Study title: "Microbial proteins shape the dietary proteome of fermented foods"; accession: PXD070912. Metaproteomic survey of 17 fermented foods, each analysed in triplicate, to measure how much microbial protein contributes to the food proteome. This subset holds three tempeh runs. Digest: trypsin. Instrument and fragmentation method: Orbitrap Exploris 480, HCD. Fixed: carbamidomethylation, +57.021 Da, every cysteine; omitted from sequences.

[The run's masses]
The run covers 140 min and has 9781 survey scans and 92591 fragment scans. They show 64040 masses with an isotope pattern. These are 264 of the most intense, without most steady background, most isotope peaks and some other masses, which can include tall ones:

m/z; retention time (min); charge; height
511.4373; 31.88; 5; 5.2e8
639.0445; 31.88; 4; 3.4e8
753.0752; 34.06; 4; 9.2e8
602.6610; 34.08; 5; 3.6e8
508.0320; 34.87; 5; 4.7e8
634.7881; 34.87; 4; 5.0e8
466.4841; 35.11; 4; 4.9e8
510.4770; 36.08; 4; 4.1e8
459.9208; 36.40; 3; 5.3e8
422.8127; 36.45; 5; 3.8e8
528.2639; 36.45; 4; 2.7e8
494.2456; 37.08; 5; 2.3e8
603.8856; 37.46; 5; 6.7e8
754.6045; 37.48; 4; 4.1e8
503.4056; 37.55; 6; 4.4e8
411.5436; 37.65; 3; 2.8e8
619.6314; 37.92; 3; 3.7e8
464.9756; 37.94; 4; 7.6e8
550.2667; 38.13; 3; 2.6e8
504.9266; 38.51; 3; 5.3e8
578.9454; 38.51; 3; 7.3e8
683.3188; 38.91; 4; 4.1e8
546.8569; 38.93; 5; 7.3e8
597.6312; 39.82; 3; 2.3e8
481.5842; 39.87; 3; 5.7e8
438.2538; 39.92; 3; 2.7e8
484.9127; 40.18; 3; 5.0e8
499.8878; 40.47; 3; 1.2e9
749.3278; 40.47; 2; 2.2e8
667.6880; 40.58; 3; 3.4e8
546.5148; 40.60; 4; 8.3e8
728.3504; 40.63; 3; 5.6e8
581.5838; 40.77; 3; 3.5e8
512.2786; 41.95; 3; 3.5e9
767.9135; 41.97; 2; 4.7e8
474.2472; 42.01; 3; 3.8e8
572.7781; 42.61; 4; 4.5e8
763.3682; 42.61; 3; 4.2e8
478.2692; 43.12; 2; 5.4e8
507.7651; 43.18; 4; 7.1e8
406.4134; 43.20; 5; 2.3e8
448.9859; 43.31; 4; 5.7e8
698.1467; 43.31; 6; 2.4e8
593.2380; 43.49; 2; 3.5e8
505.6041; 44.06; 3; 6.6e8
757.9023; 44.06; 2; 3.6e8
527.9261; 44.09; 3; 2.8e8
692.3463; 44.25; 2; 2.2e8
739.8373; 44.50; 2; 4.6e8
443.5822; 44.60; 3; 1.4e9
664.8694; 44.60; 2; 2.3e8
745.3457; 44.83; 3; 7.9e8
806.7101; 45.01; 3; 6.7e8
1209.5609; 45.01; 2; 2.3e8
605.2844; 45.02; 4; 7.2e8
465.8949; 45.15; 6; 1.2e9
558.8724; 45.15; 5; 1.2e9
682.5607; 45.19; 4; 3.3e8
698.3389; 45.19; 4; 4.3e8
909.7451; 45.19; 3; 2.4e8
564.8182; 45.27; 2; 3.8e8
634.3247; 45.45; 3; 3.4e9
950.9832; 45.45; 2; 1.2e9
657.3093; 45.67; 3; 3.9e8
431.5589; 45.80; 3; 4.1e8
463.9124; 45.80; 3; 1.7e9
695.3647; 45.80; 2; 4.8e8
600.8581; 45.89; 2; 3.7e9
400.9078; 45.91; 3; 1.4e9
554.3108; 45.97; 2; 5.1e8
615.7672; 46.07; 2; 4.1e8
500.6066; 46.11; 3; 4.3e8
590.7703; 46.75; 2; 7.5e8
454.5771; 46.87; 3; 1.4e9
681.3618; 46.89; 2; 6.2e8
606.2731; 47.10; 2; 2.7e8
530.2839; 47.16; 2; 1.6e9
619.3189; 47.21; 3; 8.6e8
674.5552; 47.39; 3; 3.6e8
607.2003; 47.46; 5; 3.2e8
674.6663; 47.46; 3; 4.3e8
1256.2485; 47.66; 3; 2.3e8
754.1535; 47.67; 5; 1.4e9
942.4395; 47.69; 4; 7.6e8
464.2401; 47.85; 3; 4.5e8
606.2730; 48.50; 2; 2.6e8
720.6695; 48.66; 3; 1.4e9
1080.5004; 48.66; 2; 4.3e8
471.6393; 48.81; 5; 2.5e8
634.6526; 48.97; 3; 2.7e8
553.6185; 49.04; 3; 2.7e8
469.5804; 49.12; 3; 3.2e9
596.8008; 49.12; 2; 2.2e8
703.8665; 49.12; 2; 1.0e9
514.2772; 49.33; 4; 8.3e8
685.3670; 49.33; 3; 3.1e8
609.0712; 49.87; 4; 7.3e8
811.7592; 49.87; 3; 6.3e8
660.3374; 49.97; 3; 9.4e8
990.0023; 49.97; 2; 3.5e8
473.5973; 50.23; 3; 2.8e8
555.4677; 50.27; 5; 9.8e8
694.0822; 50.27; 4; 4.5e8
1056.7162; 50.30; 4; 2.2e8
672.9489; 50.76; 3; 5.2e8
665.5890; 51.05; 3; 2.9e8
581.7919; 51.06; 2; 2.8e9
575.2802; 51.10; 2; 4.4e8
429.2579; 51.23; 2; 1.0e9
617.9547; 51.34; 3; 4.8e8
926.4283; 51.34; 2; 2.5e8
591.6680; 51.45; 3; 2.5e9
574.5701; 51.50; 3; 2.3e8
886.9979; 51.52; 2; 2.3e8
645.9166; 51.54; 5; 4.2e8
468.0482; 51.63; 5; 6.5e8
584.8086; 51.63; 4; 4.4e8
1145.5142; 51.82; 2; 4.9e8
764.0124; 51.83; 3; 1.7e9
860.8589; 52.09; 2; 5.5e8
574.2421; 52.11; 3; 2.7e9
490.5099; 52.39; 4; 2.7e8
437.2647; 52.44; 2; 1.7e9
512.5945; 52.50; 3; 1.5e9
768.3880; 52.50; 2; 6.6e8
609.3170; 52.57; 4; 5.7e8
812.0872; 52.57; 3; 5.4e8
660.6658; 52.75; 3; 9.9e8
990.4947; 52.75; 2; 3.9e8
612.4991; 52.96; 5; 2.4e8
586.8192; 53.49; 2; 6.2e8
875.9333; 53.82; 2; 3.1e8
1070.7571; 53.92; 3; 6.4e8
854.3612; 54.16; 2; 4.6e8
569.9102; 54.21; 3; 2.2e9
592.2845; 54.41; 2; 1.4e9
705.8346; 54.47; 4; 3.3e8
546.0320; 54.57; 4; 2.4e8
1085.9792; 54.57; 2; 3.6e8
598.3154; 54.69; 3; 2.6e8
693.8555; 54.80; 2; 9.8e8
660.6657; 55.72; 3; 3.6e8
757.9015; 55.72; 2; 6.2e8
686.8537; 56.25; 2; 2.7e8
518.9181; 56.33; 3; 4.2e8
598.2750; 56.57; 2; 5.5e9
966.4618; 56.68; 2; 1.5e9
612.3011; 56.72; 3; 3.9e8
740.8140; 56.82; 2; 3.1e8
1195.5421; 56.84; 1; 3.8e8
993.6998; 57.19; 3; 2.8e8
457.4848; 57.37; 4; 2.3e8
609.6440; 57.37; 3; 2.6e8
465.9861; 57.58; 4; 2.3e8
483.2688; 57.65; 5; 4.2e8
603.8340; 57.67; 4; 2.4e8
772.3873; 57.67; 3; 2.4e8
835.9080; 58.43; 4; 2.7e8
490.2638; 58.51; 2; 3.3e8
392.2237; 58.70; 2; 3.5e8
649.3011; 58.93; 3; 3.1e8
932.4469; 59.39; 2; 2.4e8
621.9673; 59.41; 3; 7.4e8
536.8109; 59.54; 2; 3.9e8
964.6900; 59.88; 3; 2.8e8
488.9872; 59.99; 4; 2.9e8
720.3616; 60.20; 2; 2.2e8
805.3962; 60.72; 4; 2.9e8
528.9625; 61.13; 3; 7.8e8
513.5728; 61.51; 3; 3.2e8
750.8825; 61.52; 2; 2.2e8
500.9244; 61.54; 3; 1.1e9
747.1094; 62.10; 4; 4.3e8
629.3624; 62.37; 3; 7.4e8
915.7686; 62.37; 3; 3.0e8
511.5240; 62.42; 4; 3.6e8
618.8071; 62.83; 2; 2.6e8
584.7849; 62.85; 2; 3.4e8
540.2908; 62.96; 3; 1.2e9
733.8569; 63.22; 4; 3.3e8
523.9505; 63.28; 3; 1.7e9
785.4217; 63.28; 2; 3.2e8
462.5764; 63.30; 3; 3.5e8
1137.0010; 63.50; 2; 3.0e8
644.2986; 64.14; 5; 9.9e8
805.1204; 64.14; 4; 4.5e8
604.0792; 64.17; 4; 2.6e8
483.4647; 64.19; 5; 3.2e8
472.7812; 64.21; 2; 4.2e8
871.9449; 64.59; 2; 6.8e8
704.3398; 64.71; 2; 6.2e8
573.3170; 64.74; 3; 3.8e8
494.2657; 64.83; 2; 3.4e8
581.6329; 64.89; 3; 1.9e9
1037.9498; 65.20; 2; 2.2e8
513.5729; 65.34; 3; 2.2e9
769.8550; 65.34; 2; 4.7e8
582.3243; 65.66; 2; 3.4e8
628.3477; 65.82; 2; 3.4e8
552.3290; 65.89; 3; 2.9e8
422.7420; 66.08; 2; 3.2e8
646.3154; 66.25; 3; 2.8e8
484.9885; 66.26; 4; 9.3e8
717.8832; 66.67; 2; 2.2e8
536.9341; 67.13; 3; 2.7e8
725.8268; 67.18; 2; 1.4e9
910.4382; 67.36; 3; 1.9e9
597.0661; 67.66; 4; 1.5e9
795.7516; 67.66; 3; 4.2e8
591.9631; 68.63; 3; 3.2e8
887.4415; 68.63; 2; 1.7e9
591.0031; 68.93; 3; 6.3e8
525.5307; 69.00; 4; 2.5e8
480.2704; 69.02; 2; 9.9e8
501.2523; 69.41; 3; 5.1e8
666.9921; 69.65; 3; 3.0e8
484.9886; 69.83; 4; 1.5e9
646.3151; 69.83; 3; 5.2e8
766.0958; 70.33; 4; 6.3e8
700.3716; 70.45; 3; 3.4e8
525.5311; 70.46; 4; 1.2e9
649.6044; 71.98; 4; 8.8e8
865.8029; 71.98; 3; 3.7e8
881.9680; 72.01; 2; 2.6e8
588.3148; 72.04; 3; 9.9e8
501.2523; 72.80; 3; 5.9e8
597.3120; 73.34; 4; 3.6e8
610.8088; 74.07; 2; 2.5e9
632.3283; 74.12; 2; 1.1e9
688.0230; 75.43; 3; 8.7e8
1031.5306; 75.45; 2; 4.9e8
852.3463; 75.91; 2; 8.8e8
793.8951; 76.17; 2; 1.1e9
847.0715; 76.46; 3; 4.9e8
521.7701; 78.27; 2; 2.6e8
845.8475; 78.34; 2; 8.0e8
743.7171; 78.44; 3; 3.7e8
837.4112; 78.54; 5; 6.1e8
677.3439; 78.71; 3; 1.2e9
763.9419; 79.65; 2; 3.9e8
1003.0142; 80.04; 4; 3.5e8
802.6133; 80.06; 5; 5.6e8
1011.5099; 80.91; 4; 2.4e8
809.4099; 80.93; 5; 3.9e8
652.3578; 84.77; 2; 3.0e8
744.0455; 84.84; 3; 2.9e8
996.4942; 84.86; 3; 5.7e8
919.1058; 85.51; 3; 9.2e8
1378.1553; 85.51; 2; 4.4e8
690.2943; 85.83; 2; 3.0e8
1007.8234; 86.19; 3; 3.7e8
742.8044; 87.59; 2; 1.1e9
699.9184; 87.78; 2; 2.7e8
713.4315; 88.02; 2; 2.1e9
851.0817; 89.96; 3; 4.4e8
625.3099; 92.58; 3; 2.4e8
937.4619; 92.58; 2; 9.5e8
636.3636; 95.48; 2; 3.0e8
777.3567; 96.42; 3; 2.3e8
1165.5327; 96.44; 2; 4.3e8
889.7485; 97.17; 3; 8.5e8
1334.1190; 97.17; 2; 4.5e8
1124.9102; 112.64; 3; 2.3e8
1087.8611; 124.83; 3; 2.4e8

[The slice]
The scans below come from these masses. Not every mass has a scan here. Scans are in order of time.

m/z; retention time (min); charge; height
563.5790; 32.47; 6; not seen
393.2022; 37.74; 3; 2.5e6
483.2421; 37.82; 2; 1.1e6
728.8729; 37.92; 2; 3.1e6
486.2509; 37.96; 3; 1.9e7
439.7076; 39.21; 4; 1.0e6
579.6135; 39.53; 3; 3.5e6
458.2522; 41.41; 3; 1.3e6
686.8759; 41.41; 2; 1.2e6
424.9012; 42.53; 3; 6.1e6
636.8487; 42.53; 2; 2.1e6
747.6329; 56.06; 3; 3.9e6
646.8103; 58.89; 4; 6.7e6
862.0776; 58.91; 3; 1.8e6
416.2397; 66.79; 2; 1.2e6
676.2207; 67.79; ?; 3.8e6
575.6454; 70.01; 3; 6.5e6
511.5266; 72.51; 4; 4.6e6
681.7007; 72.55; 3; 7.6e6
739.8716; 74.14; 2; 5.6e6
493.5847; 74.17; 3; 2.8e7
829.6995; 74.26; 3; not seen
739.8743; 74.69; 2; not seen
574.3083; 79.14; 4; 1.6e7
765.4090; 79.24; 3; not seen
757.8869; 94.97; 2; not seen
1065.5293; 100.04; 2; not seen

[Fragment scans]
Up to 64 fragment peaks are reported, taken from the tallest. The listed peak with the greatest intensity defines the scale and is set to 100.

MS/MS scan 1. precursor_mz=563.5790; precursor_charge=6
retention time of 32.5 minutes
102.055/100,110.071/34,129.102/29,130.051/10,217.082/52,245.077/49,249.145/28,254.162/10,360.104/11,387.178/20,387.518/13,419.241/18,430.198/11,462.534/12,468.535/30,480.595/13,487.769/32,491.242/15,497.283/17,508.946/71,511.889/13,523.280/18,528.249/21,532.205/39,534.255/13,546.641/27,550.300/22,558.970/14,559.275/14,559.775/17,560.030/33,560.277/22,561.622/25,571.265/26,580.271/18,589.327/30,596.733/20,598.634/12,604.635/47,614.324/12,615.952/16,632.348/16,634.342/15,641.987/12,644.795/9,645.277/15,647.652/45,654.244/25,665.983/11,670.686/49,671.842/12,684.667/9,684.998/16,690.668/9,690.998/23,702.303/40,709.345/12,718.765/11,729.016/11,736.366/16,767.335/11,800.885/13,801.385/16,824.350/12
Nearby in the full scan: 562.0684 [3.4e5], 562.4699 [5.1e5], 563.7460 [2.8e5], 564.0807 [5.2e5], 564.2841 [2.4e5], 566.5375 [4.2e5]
Peak annotations:
| m/z | ion |
|---|---|
| 102.055 | imm(E) |
| 110.071 | imm(H) |
| 249.145 | y4^2 |
| 254.162 | b2 |
| 360.104 | int EDD |
| 387.178 | b10^3 |
| 430.198 | b11^3 |
| 468.535 | b12^3 |
| 491.242 | y12^3 |
| 497.283 | y4 |
| 534.255 | y13^3 |
| 550.300 | y9^2 |
| 571.265 | b10-18^2 |
| 580.271 | b10^2 |
| 614.324 | y10^2 |
| 634.342 | y5 |
| 644.795 | b11^2 |
| 671.842 | y11^2 |
| 702.303 | b12^2 |
| 736.366 | y12^2 |
| 800.885 | y13^2 |
| 801.385 | y13^2 isotope |
| 824.350 | b14^2 |
Candidates, best first:
#1 RPSHGKHEDDEDEDEEEDQPRPDHPPQR | 90%

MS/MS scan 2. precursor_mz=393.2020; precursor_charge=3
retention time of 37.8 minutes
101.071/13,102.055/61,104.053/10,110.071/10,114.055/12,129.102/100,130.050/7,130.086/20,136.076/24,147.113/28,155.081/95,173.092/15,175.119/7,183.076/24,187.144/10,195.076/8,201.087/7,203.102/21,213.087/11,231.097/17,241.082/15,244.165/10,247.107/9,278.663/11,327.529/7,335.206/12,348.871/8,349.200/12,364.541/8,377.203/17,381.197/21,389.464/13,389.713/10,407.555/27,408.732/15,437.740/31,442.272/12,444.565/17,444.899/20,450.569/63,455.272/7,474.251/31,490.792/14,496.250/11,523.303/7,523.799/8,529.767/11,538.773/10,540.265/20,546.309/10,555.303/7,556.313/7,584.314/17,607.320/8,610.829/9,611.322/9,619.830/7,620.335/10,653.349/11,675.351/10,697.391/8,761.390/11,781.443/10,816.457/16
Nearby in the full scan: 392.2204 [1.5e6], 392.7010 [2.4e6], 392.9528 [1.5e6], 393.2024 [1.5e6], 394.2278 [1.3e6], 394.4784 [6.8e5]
Peak annotations:
| m/z | ion |
|---|---|
| 102.055 | imm(E) |
| 104.053 | imm(M) |
| 129.102 | y1-18 |
| 130.086 | y1-17 |
| 147.113 | y1 |
| 203.102 | a2 |
| 213.087 | b2-18 |
| 231.097 | b2 |
| 244.165 | y2 |
| 408.732 | y7^2 |
| 474.251 | y8^2 |
| 529.767 | y9-18^2 |
| 538.773 | y9^2 |
| 816.457 | y7 |
Candidates, best first:
#1 TEMSELRSPK | 99%

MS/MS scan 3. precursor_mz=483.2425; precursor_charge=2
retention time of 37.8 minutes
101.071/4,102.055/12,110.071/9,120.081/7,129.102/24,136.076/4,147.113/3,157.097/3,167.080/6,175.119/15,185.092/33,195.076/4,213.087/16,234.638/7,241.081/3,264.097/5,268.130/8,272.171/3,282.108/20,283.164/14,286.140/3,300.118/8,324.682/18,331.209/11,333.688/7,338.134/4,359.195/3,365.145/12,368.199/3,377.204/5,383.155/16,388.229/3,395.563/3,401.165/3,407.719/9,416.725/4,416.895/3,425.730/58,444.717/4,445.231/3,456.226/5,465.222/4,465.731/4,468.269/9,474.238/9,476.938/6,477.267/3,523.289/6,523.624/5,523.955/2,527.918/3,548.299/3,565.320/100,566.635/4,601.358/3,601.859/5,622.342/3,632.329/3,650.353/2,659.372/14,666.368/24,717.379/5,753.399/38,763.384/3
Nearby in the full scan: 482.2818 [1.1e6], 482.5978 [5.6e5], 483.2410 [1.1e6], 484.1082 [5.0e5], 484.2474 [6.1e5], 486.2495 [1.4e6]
Peak annotations:
| m/z | ion |
|---|---|
| 110.071 | imm(H) |
| 129.102 | int GV-28 |
| 157.097 | int GV |
| 175.119 | y1 |
| 185.092 | a2 |
| 195.076 | b2-18 |
| 213.087 | b2 |
| 234.638 | y4^2 |
| 268.130 | int PST-18 |
| 282.108 | b3-18 |
| 283.164 | y5^2 |
| 286.140 | int PST |
| 300.118 | b3 |
| 324.682 | y6-18^2 |
| 331.209 | y3 |
| 333.688 | y6^2 |
| 368.199 | y7-18^2 |
| 377.204 | y7^2 |
| 383.155 | b4-18 |
| 401.165 | b4 |
| 416.725 | y8-18^2 |
| 425.730 | y8^2 |
| 468.269 | y4 |
| 474.238 | p-18^2 |
| 548.299 | y5-17 |
| 565.320 | y5 |
| 666.368 | y6 |
| 753.399 | y7 |
Candidates, best first:
#1 DPSTPHGVR | 99%

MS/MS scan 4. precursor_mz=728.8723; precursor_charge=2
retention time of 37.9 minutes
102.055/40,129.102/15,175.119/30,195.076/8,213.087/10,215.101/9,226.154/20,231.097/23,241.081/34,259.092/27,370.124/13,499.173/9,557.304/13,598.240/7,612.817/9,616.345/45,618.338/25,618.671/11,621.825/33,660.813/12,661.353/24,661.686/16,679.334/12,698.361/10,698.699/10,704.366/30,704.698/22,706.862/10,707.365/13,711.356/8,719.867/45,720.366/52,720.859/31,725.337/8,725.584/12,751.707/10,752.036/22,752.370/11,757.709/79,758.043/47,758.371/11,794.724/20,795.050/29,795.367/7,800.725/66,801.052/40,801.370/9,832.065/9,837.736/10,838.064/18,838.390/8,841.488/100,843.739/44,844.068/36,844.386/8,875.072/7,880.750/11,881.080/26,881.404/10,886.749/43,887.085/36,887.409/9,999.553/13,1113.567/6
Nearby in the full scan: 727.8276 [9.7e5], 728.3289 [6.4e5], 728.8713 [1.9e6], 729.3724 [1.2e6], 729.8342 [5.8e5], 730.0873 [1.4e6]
Peak annotations:
| m/z | ion |
|---|---|
| 102.055 | imm(E) |
| 175.119 | y1 |
| 215.101 | b2 |
| 557.304 | y11^2 |
| 598.240 | b6-18 |
| 612.817 | y12-18^2 |
| 616.345 | y6 |
| 621.825 | y12^2 |
| 679.334 | y13^2 |
| 719.867 | p-18^2 |
| 720.366 | p-17^2 |
| 841.488 | y8 |
| 999.553 | y10 |
Candidates, best first:
#1 VDENGTPKPSSLGR | 99%

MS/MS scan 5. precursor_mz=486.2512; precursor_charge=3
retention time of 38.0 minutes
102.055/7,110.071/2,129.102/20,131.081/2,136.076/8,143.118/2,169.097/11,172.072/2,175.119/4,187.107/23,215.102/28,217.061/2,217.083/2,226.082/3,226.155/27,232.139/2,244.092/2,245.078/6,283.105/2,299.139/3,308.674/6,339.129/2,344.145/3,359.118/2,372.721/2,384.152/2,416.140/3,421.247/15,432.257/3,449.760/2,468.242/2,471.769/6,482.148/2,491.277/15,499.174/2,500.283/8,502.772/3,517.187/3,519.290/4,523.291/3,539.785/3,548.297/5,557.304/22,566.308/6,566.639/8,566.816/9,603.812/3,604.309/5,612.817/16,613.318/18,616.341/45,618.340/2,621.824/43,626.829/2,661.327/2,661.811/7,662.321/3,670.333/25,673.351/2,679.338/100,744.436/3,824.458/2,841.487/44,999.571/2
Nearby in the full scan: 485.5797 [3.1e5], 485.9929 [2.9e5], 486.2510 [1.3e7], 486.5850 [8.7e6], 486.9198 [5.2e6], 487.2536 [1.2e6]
Same neutral mass as scan 4, in a different charge state and at about the same time. The peaks in common include scan 4's b2, y1, y6, y8, y11^2, y12^2 and y13^2.
Peak annotations:
| m/z | ion |
|---|---|
| 102.055 | imm(E) |
| 172.072 | int NG |
| 175.119 | y1 |
| 187.107 | a2 |
| 215.102 | b2 |
| 217.083 | int DE-28 |
| 226.082 | int EN-18 |
| 226.155 | int PK |
| 232.139 | y2 |
| 244.092 | int EN |
| 245.078 | int DE |
| 308.674 | y6^2 |
| 344.145 | b3 |
| 359.118 | int DEN |
| 372.721 | y7^2 |
| 416.140 | int DENG |
| 421.247 | y8^2 |
| 432.257 | y4 |
| 471.769 | y9^2 |
| 491.277 | y10-18^2 |
| 500.283 | y10^2 |
| 519.290 | y5 |
| 548.297 | y11-18^2 |
| 557.304 | y11^2 |
| 612.817 | y12-18^2 |
| 613.318 | y12-18^2 isotope |
| 616.341 | y6 |
| 621.824 | y12^2 |
| 670.333 | y13-18^2 |
| 679.338 | y13^2 |
| 744.436 | y7 |
| 824.458 | y8-17 |
| 841.487 | y8 |
Candidates, best first:
#1 VDENGTPKPSSLGR | 99%

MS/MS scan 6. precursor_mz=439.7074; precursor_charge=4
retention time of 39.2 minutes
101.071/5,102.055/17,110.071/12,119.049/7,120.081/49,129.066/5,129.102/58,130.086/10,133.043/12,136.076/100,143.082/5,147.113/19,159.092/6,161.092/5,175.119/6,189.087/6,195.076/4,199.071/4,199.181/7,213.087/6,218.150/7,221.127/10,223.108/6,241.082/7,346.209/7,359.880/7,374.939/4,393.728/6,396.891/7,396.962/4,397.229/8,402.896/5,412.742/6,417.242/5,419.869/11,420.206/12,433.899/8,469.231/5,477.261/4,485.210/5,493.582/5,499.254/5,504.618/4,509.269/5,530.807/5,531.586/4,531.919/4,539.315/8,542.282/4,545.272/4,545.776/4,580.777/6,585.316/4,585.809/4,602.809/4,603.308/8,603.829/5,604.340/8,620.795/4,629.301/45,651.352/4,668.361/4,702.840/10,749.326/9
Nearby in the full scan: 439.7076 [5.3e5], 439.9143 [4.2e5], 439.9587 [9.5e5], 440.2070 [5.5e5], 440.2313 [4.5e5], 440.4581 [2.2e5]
Peak annotations:
| m/z | ion |
|---|---|
| 101.071 | int GA-28 |
| 110.071 | imm(H) |
| 120.081 | imm(F) |
| 129.066 | int GA |
| 129.102 | y1-18 |
| 130.086 | y1-17 |
| 136.076 | imm(Y) |
| 143.082 | int AA |
| 147.113 | y1 |
| 161.092 | int ST-28 |
| 189.087 | int ST |
| 218.150 | y2 |
| 223.108 | a2 |
| 346.209 | y4 |
| 419.869 | y12^3 |
| 420.206 | y12^3 isotope |
| 509.269 | y5 |
| 531.586 | y15^3 |
| 531.919 | y15^3 isotope |
| 580.777 | y11^2 |
| 620.795 | y12-17^2 |
| 629.301 | y12^2 |
| 702.840 | y13^2 |
Candidates, best first:
#1 YSTFPHRADGDYGAAK | 99%

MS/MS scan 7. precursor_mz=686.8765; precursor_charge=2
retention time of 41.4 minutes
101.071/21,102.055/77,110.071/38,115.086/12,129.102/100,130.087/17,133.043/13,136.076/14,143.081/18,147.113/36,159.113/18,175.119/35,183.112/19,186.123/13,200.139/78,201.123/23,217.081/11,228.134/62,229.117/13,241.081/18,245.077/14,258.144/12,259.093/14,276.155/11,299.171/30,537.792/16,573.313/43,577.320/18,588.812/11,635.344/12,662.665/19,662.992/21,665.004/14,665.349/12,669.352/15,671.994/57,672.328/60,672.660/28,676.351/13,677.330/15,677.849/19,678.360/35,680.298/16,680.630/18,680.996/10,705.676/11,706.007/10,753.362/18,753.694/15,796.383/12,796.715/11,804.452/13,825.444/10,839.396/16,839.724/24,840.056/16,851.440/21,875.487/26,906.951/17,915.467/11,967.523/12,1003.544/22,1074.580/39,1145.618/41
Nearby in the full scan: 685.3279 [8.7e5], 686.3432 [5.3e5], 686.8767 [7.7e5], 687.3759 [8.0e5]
Peak annotations:
| m/z | ion |
|---|---|
| 101.071 | imm(Q) |
| 102.055 | imm(E) |
| 129.102 | y1-18 |
| 130.087 | y1-17 |
| 147.113 | y1 |
| 200.139 | a2 |
| 228.134 | b2 |
| 258.144 | y2-18 |
| 276.155 | y2 |
| 299.171 | b3 |
| 537.792 | y10^2 |
| 573.313 | y11^2 |
| 676.351 | y6 |
| 678.360 | p-17^2 |
| 804.452 | y7 |
| 875.487 | y8 |
| 1003.544 | y9 |
| 1074.580 | y10 |
| 1145.618 | y11 |
Candidates, best first:
#1 NLAAQAKDATLEK | 99%

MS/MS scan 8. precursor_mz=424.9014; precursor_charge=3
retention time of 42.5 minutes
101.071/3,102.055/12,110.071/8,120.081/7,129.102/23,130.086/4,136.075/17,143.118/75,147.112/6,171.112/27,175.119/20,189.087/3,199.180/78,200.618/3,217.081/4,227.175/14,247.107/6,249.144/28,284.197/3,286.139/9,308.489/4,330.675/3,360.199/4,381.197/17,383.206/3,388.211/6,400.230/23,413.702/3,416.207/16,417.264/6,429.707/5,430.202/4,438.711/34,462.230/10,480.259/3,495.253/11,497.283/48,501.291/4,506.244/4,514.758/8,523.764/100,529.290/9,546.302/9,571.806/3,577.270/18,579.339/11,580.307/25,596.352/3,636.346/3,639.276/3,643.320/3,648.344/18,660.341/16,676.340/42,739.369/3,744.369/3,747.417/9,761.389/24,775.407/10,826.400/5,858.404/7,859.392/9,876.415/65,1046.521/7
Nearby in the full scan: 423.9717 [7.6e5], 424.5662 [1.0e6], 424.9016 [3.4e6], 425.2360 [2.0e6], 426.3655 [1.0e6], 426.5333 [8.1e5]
Peak annotations:
| m/z | ion |
|---|---|
| 102.055 | imm(E) |
| 143.118 | int IG-28 |
| 171.112 | int IG |
| 175.119 | y1 |
| 189.087 | int DT-28 |
| 199.180 | a2 |
| 200.618 | y3-17^2 |
| 217.081 | int DT |
| 227.175 | b2 |
| 284.197 | b3 |
| 286.139 | int GID |
| 330.675 | y5^2 |
| 381.197 | y6^2 |
| 400.230 | y3-17 |
| 429.707 | y7-18^2 |
| 430.202 | y7-17^2 |
| 438.711 | y7^2 |
| 495.253 | y8^2 |
| 514.758 | y9-18^2 |
| 523.764 | y9^2 |
| 546.302 | y4 |
| 580.307 | y10^2 |
| 643.320 | y5-17 |
| 660.341 | y5 |
| 744.369 | y6-17 |
| 761.389 | y6 |
| 858.404 | y7-18 |
| 859.392 | y7-17 |
| 876.415 | y7 |
| 1046.521 | y9 |
Candidates, best first:
#1 IIGIDTNENKR | 99%
Probable co-eluting peptide: RGMAIEDPSCPHGIR, 4+, precursor 424.71. Ions: b4 416.207, b5 529.290, y5 579.339, y6 739.369, y7 826.400

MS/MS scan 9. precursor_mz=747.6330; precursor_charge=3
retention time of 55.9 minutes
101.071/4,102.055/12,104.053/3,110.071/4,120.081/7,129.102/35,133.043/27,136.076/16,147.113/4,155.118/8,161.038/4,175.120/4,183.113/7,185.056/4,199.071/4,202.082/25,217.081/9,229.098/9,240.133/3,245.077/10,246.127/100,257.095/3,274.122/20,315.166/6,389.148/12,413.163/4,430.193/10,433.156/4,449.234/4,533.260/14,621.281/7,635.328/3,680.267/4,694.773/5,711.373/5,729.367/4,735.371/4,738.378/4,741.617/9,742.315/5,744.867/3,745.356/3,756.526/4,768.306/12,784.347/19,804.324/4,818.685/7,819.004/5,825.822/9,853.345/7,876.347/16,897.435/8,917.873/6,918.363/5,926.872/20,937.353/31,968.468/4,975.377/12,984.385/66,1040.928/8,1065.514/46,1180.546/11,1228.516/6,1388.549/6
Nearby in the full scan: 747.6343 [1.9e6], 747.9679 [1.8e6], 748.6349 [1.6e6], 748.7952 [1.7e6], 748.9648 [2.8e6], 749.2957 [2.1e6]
Peak annotations:
| m/z | ion |
|---|---|
| 102.055 | imm(E) |
| 120.081 | imm(F) |
| 133.043 | a1 |
| 136.076 | imm(Y) |
| 199.071 | int DT-18 |
| 217.081 | int DT |
| 245.077 | y2-18 |
| 246.127 | a2 |
| 274.122 | b2 |
| 389.148 | b3 |
| 433.156 | int DTTD |
| 680.267 | y6 |
| 694.773 | y11^2 |
| 741.617 | p-18^3 |
| 768.306 | y12^2 |
| 825.822 | y13^2 |
| 853.345 | b7 |
| 876.347 | y14^2 |
| 917.873 | y15-18^2 |
| 918.363 | y15-17^2 |
| 926.872 | y15^2 |
| 937.353 | y8 |
| 975.377 | y16-18^2 |
| 984.385 | y16^2 |
| 1040.928 | y17^2 |
| 1228.516 | y10 |
| 1388.549 | y11 |
Candidates, best first:
#1 CLDTTDFCYKPCKSSDED | 99%

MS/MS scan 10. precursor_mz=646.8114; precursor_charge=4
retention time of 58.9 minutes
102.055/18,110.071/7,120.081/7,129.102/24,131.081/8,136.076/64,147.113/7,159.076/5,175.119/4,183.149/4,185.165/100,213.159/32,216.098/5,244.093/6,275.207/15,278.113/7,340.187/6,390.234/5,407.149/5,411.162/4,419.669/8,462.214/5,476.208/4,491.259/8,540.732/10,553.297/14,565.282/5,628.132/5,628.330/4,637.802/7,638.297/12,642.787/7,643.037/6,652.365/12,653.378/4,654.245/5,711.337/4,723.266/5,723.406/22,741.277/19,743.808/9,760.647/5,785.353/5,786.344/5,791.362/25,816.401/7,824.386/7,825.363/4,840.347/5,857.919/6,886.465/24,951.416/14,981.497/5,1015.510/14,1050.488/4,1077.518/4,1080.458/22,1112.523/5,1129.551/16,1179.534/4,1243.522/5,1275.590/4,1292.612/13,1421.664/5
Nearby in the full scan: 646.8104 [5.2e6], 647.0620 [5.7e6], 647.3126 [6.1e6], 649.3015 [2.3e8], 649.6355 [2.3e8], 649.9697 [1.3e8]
Peak annotations:
| m/z | ion |
|---|---|
| 102.055 | imm(E) |
| 110.071 | imm(H) |
| 129.102 | y1-18 |
| 131.081 | int AS-28 |
| 136.076 | imm(Y) |
| 147.113 | y1 |
| 159.076 | int AS |
| 185.165 | a2 |
| 213.159 | b2 |
| 216.098 | int QD-28 |
| 244.093 | int QD |
| 275.207 | y2 |
| 278.113 | int YN |
| 340.187 | int PLE |
| 390.234 | y3 |
| 411.162 | int ASDH |
| 553.297 | y4 |
| 565.282 | y9^2 |
| 637.802 | b12-18^2 |
| 638.297 | b12-17^2 |
| 652.365 | y5 |
| 711.337 | y11^2 |
| 723.406 | y6 |
| 791.362 | y20^3 |
| 816.401 | y13^2 |
| 824.386 | y21^3 |
| 886.465 | y7 |
| 1015.510 | y8 |
| 1050.488 | b10 |
| 1112.523 | y9-17 |
| 1129.551 | y9 |
| 1275.590 | b12-17 |
| 1292.612 | b12 |
| 1421.664 | y11 |
Candidates, best first:
#1 LVASDHQDSPLEYNEYAVYDKK | 99%

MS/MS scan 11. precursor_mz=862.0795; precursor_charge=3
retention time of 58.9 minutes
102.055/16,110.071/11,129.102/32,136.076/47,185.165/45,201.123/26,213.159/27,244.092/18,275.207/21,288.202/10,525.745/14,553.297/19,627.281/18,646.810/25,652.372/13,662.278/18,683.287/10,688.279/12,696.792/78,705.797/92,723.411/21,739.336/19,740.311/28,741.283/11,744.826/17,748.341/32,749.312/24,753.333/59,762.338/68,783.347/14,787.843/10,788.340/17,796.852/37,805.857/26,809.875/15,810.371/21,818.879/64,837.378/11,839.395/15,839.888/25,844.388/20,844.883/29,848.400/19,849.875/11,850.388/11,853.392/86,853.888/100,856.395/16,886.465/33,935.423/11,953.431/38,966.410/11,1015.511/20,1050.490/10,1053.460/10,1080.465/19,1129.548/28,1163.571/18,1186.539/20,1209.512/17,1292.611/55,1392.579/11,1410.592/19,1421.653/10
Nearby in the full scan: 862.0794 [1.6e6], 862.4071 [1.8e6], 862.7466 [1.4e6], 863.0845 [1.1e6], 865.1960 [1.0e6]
Same neutral mass as scan 10, in a different charge state and at about the same time. The peaks in common include scan 10's y2, y4, y5, y6, y7, y8, y9 and y11.
Peak annotations:
| m/z | ion |
|---|---|
| 102.055 | imm(E) |
| 110.071 | imm(H) |
| 129.102 | y1-18 |
| 136.076 | imm(Y) |
| 185.165 | a2 |
| 213.159 | b2 |
| 275.207 | y2 |
| 525.745 | b10^2 |
| 553.297 | y4 |
| 646.810 | b12^2 |
| 652.372 | y5 |
| 723.411 | y6 |
| 848.400 | b8-18 |
| 849.875 | b15^2 |
| 856.395 | p-17^3 |
| 886.465 | y7 |
| 935.423 | b9-18 |
| 953.431 | b9 |
| 1015.511 | y8 |
| 1050.490 | b10 |
| 1129.548 | y9 |
| 1163.571 | b11 |
| 1186.539 | y20^2 |
| 1292.611 | b12 |
| 1421.653 | y11 |
Candidates, best first:
#1 LVASDHQDSPLEYNEYAVYDKK | 99%

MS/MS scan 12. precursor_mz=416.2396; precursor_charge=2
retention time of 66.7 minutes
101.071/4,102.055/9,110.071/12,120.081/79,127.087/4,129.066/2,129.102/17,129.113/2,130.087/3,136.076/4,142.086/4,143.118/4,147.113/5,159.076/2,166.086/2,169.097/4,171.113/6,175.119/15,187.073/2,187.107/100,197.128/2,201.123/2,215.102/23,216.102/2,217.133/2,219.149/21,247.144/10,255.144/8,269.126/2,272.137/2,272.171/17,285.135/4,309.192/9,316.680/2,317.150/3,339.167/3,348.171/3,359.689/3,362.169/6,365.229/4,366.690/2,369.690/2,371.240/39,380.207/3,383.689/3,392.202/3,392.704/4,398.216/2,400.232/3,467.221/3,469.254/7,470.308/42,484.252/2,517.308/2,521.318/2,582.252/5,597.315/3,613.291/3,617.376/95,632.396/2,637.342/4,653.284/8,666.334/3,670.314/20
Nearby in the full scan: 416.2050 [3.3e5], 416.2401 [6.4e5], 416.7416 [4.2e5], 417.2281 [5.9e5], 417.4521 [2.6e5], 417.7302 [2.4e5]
Peak annotations:
| m/z | ion |
|---|---|
| 120.081 | imm(F) |
| 129.113 | imm(R) |
| 175.119 | y1 |
| 187.107 | a2 |
| 197.128 | int VP |
| 215.102 | b2 |
| 219.149 | int VF-28 |
| 247.144 | int VF |
| 255.144 | y2-17 |
| 272.171 | y2 |
| 309.192 | y5^2 |
| 362.169 | b3 |
| 371.240 | y3 |
| 470.308 | y4 |
| 617.376 | y5 |
Candidates, best first:
#1 DVFVVPR | 95%

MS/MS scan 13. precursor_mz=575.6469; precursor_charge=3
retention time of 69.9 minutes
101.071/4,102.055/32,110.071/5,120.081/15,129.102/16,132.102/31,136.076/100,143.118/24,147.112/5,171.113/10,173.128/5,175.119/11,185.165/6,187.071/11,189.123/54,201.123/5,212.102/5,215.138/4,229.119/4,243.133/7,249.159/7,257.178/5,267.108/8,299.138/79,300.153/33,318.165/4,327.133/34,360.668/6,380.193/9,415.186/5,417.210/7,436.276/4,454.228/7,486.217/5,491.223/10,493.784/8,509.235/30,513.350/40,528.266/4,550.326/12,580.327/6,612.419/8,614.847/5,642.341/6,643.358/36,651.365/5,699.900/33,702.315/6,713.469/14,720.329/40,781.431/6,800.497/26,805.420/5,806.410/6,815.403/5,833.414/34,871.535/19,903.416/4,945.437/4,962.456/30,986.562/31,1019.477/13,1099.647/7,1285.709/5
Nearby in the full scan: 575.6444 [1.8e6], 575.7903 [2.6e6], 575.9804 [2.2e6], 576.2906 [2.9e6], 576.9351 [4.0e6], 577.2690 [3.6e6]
Peak annotations:
| m/z | ion |
|---|---|
| 102.055 | imm(E) |
| 136.076 | imm(Y) |
| 143.118 | int IG-28 |
| 171.113 | int IG |
| 173.128 | int TV-28 |
| 175.119 | y1 |
| 187.071 | int GE |
| 201.123 | int TV |
| 215.138 | int EI-28 |
| 229.119 | int ID |
| 243.133 | int EI |
| 257.178 | y4^2 |
| 299.138 | a2 |
| 300.153 | int IGE |
| 327.133 | b2 |
| 493.784 | y9^2 |
| 513.350 | y4 |
| 550.326 | y10^2 |
| 612.419 | y5 |
| 614.847 | y11^2 |
| 643.358 | y12^2 |
| 699.900 | y13^2 |
| 713.469 | y6 |
| 781.431 | y14^2 |
| 800.497 | y7 |
| 871.535 | y8 |
| 986.562 | y9 |
| 1099.647 | y10 |
| 1285.709 | y12 |
Candidates, best first:
#1 YYIGEIDASTVPLKR | 99%

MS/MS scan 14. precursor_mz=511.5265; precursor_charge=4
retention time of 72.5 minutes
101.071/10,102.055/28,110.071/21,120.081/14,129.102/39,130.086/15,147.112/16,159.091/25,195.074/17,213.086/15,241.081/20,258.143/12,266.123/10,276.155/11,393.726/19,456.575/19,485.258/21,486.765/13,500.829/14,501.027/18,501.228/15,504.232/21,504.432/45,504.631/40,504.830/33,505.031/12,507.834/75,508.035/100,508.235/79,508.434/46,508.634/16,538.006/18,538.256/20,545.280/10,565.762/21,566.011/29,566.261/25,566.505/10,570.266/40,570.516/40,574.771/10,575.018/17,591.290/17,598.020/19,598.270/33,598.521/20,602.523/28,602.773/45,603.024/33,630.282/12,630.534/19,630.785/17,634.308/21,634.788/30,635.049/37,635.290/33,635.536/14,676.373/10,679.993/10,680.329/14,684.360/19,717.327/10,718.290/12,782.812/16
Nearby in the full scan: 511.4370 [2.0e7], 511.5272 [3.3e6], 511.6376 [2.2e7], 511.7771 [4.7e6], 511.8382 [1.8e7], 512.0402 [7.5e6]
Peak annotations: no ion series assigned
Candidates, best first: unknown

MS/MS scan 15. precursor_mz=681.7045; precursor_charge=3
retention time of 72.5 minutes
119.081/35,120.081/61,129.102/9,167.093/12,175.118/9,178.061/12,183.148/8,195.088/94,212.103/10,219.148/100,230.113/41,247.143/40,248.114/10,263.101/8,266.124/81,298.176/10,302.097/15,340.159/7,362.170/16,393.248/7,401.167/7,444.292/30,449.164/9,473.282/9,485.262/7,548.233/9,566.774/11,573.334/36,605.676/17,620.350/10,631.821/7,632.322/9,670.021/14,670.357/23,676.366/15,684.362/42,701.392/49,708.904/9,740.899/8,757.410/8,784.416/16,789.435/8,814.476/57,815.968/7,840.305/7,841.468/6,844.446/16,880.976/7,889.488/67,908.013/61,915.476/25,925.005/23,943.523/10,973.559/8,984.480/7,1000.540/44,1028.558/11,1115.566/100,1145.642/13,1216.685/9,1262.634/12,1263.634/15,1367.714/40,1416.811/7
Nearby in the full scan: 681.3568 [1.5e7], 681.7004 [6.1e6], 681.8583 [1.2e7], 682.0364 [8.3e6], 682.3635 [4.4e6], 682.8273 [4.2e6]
Peak annotations:
| m/z | ion |
|---|---|
| 120.081 | imm(F) |
| 167.093 | a2 |
| 175.118 | y1 |
| 195.088 | b2 |
| 248.114 | b3-18 |
| 266.124 | b3 |
| 298.176 | int PIS |
| 340.159 | int PNQ |
| 473.282 | y4 |
| 620.350 | y5 |
| 684.362 | y12^2 |
| 740.899 | y13^2 |
| 757.410 | y6 |
| 784.416 | y14^2 |
| 844.446 | y7 |
| 880.976 | y16-17^2 |
| 889.488 | y16^2 |
| 915.476 | y8 |
| 925.005 | y17^2 |
| 1028.558 | y9 |
| 1367.714 | y12 |
Candidates, best first:
#1 GHAPISLPNQLASHFGLQR | 99%

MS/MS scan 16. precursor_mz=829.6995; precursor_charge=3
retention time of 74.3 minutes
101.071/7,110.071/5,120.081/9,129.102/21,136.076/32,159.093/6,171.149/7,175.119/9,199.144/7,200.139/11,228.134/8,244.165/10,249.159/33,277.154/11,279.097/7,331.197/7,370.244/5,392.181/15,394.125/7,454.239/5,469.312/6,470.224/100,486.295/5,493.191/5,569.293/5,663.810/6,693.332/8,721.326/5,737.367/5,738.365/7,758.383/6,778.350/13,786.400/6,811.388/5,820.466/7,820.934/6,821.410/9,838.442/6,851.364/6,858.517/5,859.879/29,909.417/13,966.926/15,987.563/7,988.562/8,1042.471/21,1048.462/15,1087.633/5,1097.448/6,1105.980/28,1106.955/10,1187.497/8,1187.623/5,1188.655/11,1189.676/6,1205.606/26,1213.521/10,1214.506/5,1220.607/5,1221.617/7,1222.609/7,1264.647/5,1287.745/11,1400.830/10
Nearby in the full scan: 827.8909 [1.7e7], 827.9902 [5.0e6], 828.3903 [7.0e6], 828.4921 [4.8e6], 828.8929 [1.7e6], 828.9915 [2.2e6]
Peak annotations:
| m/z | ion |
|---|---|
| 110.071 | imm(H) |
| 120.081 | imm(F) |
| 136.076 | imm(Y) |
| 175.119 | y1 |
| 249.159 | a2 |
| 277.154 | b2 |
| 279.097 | int YD |
| 392.181 | b3 |
| 394.125 | int DYD |
| 493.191 | int DYDV |
| 663.810 | y12^2 |
| 693.332 | y6 |
| 721.326 | y13^2 |
| 778.350 | y14^2 |
| 851.364 | y15-17^2 |
| 859.879 | y15^2 |
| 909.417 | y16^2 |
| 966.926 | y17^2 |
| 1042.471 | y9 |
| 1048.462 | y18^2 |
| 1097.448 | y19-17^2 |
| 1105.980 | y19^2 |
| 1187.497 | y20^2 |
Candidates, best first:
#1 IYDYDVYNDLGNPDHGENFAR | 99%

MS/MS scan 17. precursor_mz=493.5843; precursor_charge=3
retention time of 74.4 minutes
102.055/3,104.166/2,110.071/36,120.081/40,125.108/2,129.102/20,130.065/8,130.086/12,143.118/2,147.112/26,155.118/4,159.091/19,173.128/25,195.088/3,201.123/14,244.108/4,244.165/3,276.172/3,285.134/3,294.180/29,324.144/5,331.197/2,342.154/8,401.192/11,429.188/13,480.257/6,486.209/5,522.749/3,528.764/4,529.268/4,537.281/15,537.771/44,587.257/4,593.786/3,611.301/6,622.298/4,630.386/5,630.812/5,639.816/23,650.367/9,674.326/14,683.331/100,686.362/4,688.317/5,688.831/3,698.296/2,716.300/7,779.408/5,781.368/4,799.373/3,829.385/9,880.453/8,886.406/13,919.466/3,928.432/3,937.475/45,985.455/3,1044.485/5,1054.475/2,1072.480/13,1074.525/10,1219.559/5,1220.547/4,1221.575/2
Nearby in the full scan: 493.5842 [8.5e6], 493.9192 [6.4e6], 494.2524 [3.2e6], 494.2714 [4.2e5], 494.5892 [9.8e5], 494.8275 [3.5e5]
Peak annotations:
| m/z | ion |
|---|---|
| 102.055 | imm(E) |
| 110.071 | imm(H) |
| 120.081 | imm(F) |
| 129.102 | y1-18 |
| 130.086 | y1-17 |
| 147.112 | y1 |
| 159.091 | imm(W) |
| 173.128 | a2 |
| 195.088 | int HG |
| 201.123 | b2 |
| 244.108 | int GW |
| 276.172 | y2-18 |
| 285.134 | int FH |
| 294.180 | y2 |
| 342.154 | int GFH |
| 429.188 | int SGFH |
| 480.257 | y3 |
| 528.764 | y9-18^2 |
| 529.268 | y9-18^2 isotope |
| 537.281 | y4 |
| 537.771 | y9^2 |
| 611.301 | y10^2 |
| 630.812 | y11-18^2 |
| 639.816 | y11^2 |
| 650.367 | y5 |
| 674.326 | y12-18^2 |
| 683.331 | y12^2 |
| 779.408 | y6 |
| 829.385 | b8 |
| 880.453 | y7 |
| 919.466 | y8-18 |
| 937.475 | y8 |
| 1074.525 | y9 |
Candidates, best first:
#1 LSGFHGTELGWFK | 99%

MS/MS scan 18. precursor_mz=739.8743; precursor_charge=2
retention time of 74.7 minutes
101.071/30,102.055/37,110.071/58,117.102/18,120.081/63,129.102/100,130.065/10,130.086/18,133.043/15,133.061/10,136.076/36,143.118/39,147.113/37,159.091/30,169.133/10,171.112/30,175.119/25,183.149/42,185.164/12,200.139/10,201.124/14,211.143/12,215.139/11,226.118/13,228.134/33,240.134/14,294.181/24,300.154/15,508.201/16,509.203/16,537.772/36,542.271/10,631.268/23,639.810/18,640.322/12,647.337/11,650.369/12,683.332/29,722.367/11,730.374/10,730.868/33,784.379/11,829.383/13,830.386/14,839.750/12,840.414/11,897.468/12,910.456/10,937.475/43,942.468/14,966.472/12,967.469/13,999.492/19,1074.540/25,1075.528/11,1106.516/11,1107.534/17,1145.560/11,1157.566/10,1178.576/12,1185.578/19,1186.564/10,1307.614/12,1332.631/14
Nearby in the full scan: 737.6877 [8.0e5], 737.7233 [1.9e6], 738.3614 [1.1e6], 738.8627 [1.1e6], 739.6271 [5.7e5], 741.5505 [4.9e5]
The same neutral mass as scan 17, at another charge and at about the same time. Shared peaks include that scan's y1, y2, y5, y8, y9, y9^2, y11^2 and y12^2.
Peak annotations:
| m/z | ion |
|---|---|
| 102.055 | imm(E) |
| 110.071 | imm(H) |
| 120.081 | imm(F) |
| 129.102 | y1-18 |
| 130.086 | y1-17 |
| 143.118 | int LG-28 |
| 147.113 | y1 |
| 159.091 | imm(W) |
| 171.112 | int LG |
| 201.124 | b2 |
| 240.134 | b3-18 |
| 294.181 | y2 |
| 300.154 | b6^2 |
| 537.772 | y9^2 |
| 542.271 | b5 |
| 639.810 | y11^2 |
| 650.369 | y5 |
| 683.332 | y12^2 |
| 730.868 | p-18^2 |
| 829.383 | b8 |
| 937.475 | y8 |
| 942.468 | b9 |
| 999.492 | b10 |
| 1074.540 | y9 |
| 1157.566 | a11 |
| 1185.578 | b11 |
| 1332.631 | b12 |
Candidates, best first:
#1 LSGFHGTELGWFK | 99%

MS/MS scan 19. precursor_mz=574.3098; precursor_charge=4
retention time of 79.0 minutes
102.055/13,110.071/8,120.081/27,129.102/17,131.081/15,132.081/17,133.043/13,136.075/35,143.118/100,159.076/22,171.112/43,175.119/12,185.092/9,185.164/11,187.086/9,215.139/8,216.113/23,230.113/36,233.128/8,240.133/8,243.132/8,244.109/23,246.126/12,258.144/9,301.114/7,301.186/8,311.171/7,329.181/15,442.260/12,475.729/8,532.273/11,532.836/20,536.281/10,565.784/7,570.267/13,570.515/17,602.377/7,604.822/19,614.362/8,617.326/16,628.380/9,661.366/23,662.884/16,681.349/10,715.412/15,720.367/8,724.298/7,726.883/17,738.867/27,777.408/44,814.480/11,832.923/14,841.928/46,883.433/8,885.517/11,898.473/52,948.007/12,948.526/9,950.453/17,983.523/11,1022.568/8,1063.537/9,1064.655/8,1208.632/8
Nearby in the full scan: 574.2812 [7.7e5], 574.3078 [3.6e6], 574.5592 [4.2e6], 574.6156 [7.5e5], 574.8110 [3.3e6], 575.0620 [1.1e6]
Peak annotations:
| m/z | ion |
|---|---|
| 102.055 | imm(E) |
| 110.071 | imm(H) |
| 131.081 | int SA-28 |
| 143.118 | a2 |
| 159.076 | int SA |
| 171.112 | b2 |
| 175.119 | y1 |
| 185.092 | int SP |
| 215.139 | int LE-28 |
| 230.113 | int SAA |
| 240.133 | b3-18 |
| 243.132 | int LE |
| 258.144 | b3 |
| 301.186 | a4 |
| 311.171 | b4-18 |
| 329.181 | b4 |
| 604.822 | y11^2 |
| 628.380 | y5 |
| 661.366 | y12^2 |
| 715.412 | y6 |
| 726.883 | y13^2 |
| 777.408 | y14^2 |
| 814.480 | y7 |
| 832.923 | y15-18^2 |
| 841.928 | y15^2 |
| 885.517 | y8 |
| 898.473 | y16^2 |
| 948.007 | y17^2 |
| 983.523 | y18^2 |
| 1022.568 | y9 |
| 1208.632 | y11 |
Candidates, best first:
#1 AVSAAVLETMIGEHAVSPDLKR | 85%
#2 AVSAAVLETMIGEHAVSPDIKR | 10%

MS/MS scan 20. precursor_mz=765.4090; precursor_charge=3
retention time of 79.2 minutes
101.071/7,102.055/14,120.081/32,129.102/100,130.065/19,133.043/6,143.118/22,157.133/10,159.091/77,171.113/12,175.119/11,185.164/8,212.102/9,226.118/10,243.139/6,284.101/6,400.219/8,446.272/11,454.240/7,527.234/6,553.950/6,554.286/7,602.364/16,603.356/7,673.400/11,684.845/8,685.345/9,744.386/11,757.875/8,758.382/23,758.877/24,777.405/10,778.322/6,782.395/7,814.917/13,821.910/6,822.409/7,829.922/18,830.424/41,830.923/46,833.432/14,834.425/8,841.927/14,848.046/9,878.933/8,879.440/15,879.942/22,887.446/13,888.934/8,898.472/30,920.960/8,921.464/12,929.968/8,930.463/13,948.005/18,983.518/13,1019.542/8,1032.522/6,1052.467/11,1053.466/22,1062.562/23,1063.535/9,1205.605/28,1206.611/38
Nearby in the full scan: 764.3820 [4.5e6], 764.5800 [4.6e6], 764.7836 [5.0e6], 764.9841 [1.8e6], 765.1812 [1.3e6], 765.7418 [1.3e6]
Same neutral mass as scan 19, in a different charge state and at about the same time. Shared peaks include scan 19's b2, y1, y14^2, y15^2, y16^2, y17^2 and y18^2.
Peak annotations:
| m/z | ion |
|---|---|
| 102.055 | imm(E) |
| 143.118 | a2 |
| 171.113 | b2 |
| 175.119 | y1 |
| 400.219 | b5 |
| 777.405 | y14^2 |
| 841.927 | y15^2 |
| 898.472 | y16^2 |
| 948.005 | y17^2 |
| 983.518 | y18^2 |
| 1062.562 | y20^2 |
Candidates, best first:
#1 AVSAAVLETMIGEHAVSPDLKR | 80%
#2 AVSAAVLETMIGEHAVSPDIKR | 10%

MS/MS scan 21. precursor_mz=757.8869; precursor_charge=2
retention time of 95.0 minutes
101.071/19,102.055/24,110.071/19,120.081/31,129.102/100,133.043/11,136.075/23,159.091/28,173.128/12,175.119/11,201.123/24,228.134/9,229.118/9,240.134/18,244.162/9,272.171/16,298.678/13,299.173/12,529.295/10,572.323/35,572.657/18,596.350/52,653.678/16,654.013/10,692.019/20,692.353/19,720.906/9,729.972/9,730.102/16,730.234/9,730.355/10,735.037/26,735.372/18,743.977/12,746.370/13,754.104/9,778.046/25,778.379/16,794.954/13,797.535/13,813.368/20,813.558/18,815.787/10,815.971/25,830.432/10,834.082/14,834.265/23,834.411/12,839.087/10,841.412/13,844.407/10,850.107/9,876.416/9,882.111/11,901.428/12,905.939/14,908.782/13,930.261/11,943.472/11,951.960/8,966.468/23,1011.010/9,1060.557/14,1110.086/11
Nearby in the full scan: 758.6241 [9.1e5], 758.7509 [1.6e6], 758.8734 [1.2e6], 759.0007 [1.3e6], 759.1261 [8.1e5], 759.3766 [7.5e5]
Peak annotations: no ion series assigned
Candidates, best first: no confident match

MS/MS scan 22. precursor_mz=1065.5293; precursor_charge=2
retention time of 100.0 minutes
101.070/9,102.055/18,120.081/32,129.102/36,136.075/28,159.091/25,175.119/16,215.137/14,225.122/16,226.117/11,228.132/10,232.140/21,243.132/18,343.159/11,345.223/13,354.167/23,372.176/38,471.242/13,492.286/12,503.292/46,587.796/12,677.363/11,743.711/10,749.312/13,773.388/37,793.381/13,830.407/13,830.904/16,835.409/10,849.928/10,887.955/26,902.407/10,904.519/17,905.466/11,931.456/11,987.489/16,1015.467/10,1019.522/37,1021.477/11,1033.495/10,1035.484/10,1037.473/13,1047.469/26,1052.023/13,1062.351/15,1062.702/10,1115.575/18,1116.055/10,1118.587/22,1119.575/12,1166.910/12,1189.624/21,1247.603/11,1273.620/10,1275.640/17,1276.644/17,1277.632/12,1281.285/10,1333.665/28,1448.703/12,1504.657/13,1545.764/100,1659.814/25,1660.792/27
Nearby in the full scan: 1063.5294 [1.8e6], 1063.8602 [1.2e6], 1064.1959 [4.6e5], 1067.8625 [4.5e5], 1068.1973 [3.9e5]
Peak annotations:
| m/z | ion |
|---|---|
| 102.055 | a1 |
| 120.081 | imm(F) |
| 175.119 | y1 |
| 215.137 | a2 |
| 225.122 | b2-18 |
| 228.132 | int NL |
| 232.140 | y2 |
| 243.132 | b2 |
| 343.159 | int EVN |
| 345.223 | y3 |
| 354.167 | b3-18 |
| 372.176 | b3 |
| 471.242 | b4 |
| 492.286 | y4 |
| 677.363 | y6 |
| 773.388 | y15^2 |
| 830.407 | y16^2 |
| 830.904 | y16^2 isotope |
| 1019.522 | y9 |
| 1118.587 | y10 |
| 1189.624 | y11 |
| 1276.644 | y12 |
| 1333.665 | y13 |
| 1448.703 | y14 |
| 1545.764 | y15 |
| 1659.814 | y16 |
Candidates, best first:
#1 ELEVNPDGSAVDNLNAFLGR | 99%

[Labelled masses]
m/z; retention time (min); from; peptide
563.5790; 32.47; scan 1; RPSHGKHEDDEDEDEEEDQPRPDHPPQR
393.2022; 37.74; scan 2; TEMSELRSPK
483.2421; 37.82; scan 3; DPSTPHGVR
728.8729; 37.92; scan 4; VDENGTPKPSSLGR
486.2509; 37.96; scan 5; VDENGTPKPSSLGR
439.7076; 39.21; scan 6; YSTFPHRADGDYGAAK
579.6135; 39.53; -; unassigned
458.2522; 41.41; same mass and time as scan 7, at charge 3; NLAAQAKDATLEK
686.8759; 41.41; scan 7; NLAAQAKDATLEK
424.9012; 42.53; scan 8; IIGIDTNENKR
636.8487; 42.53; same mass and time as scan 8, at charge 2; IIGIDTNENKR
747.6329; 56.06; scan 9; CLDTTDFCYKPCKSSDED
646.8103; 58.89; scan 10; LVASDHQDSPLEYNEYAVYDKK
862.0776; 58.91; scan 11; LVASDHQDSPLEYNEYAVYDKK
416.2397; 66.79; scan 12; DVFVVPR
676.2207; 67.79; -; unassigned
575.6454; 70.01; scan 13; YYIGEIDASTVPLKR
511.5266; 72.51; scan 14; unassigned
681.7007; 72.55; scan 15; GHAPISLPNQLASHFGLQR
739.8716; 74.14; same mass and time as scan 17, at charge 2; LSGFHGTELGWFK
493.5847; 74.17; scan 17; LSGFHGTELGWFK
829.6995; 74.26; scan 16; IYDYDVYNDLGNPDHGENFAR
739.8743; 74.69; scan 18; LSGFHGTELGWFK
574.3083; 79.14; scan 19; AVSAAVLETMIGEHAVSPDLKR
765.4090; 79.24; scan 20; AVSAAVLETMIGEHAVSPDLKR (I or L uncertain)
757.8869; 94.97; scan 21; unassigned
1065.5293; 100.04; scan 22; ELEVNPDGSAVDNLNAFLGR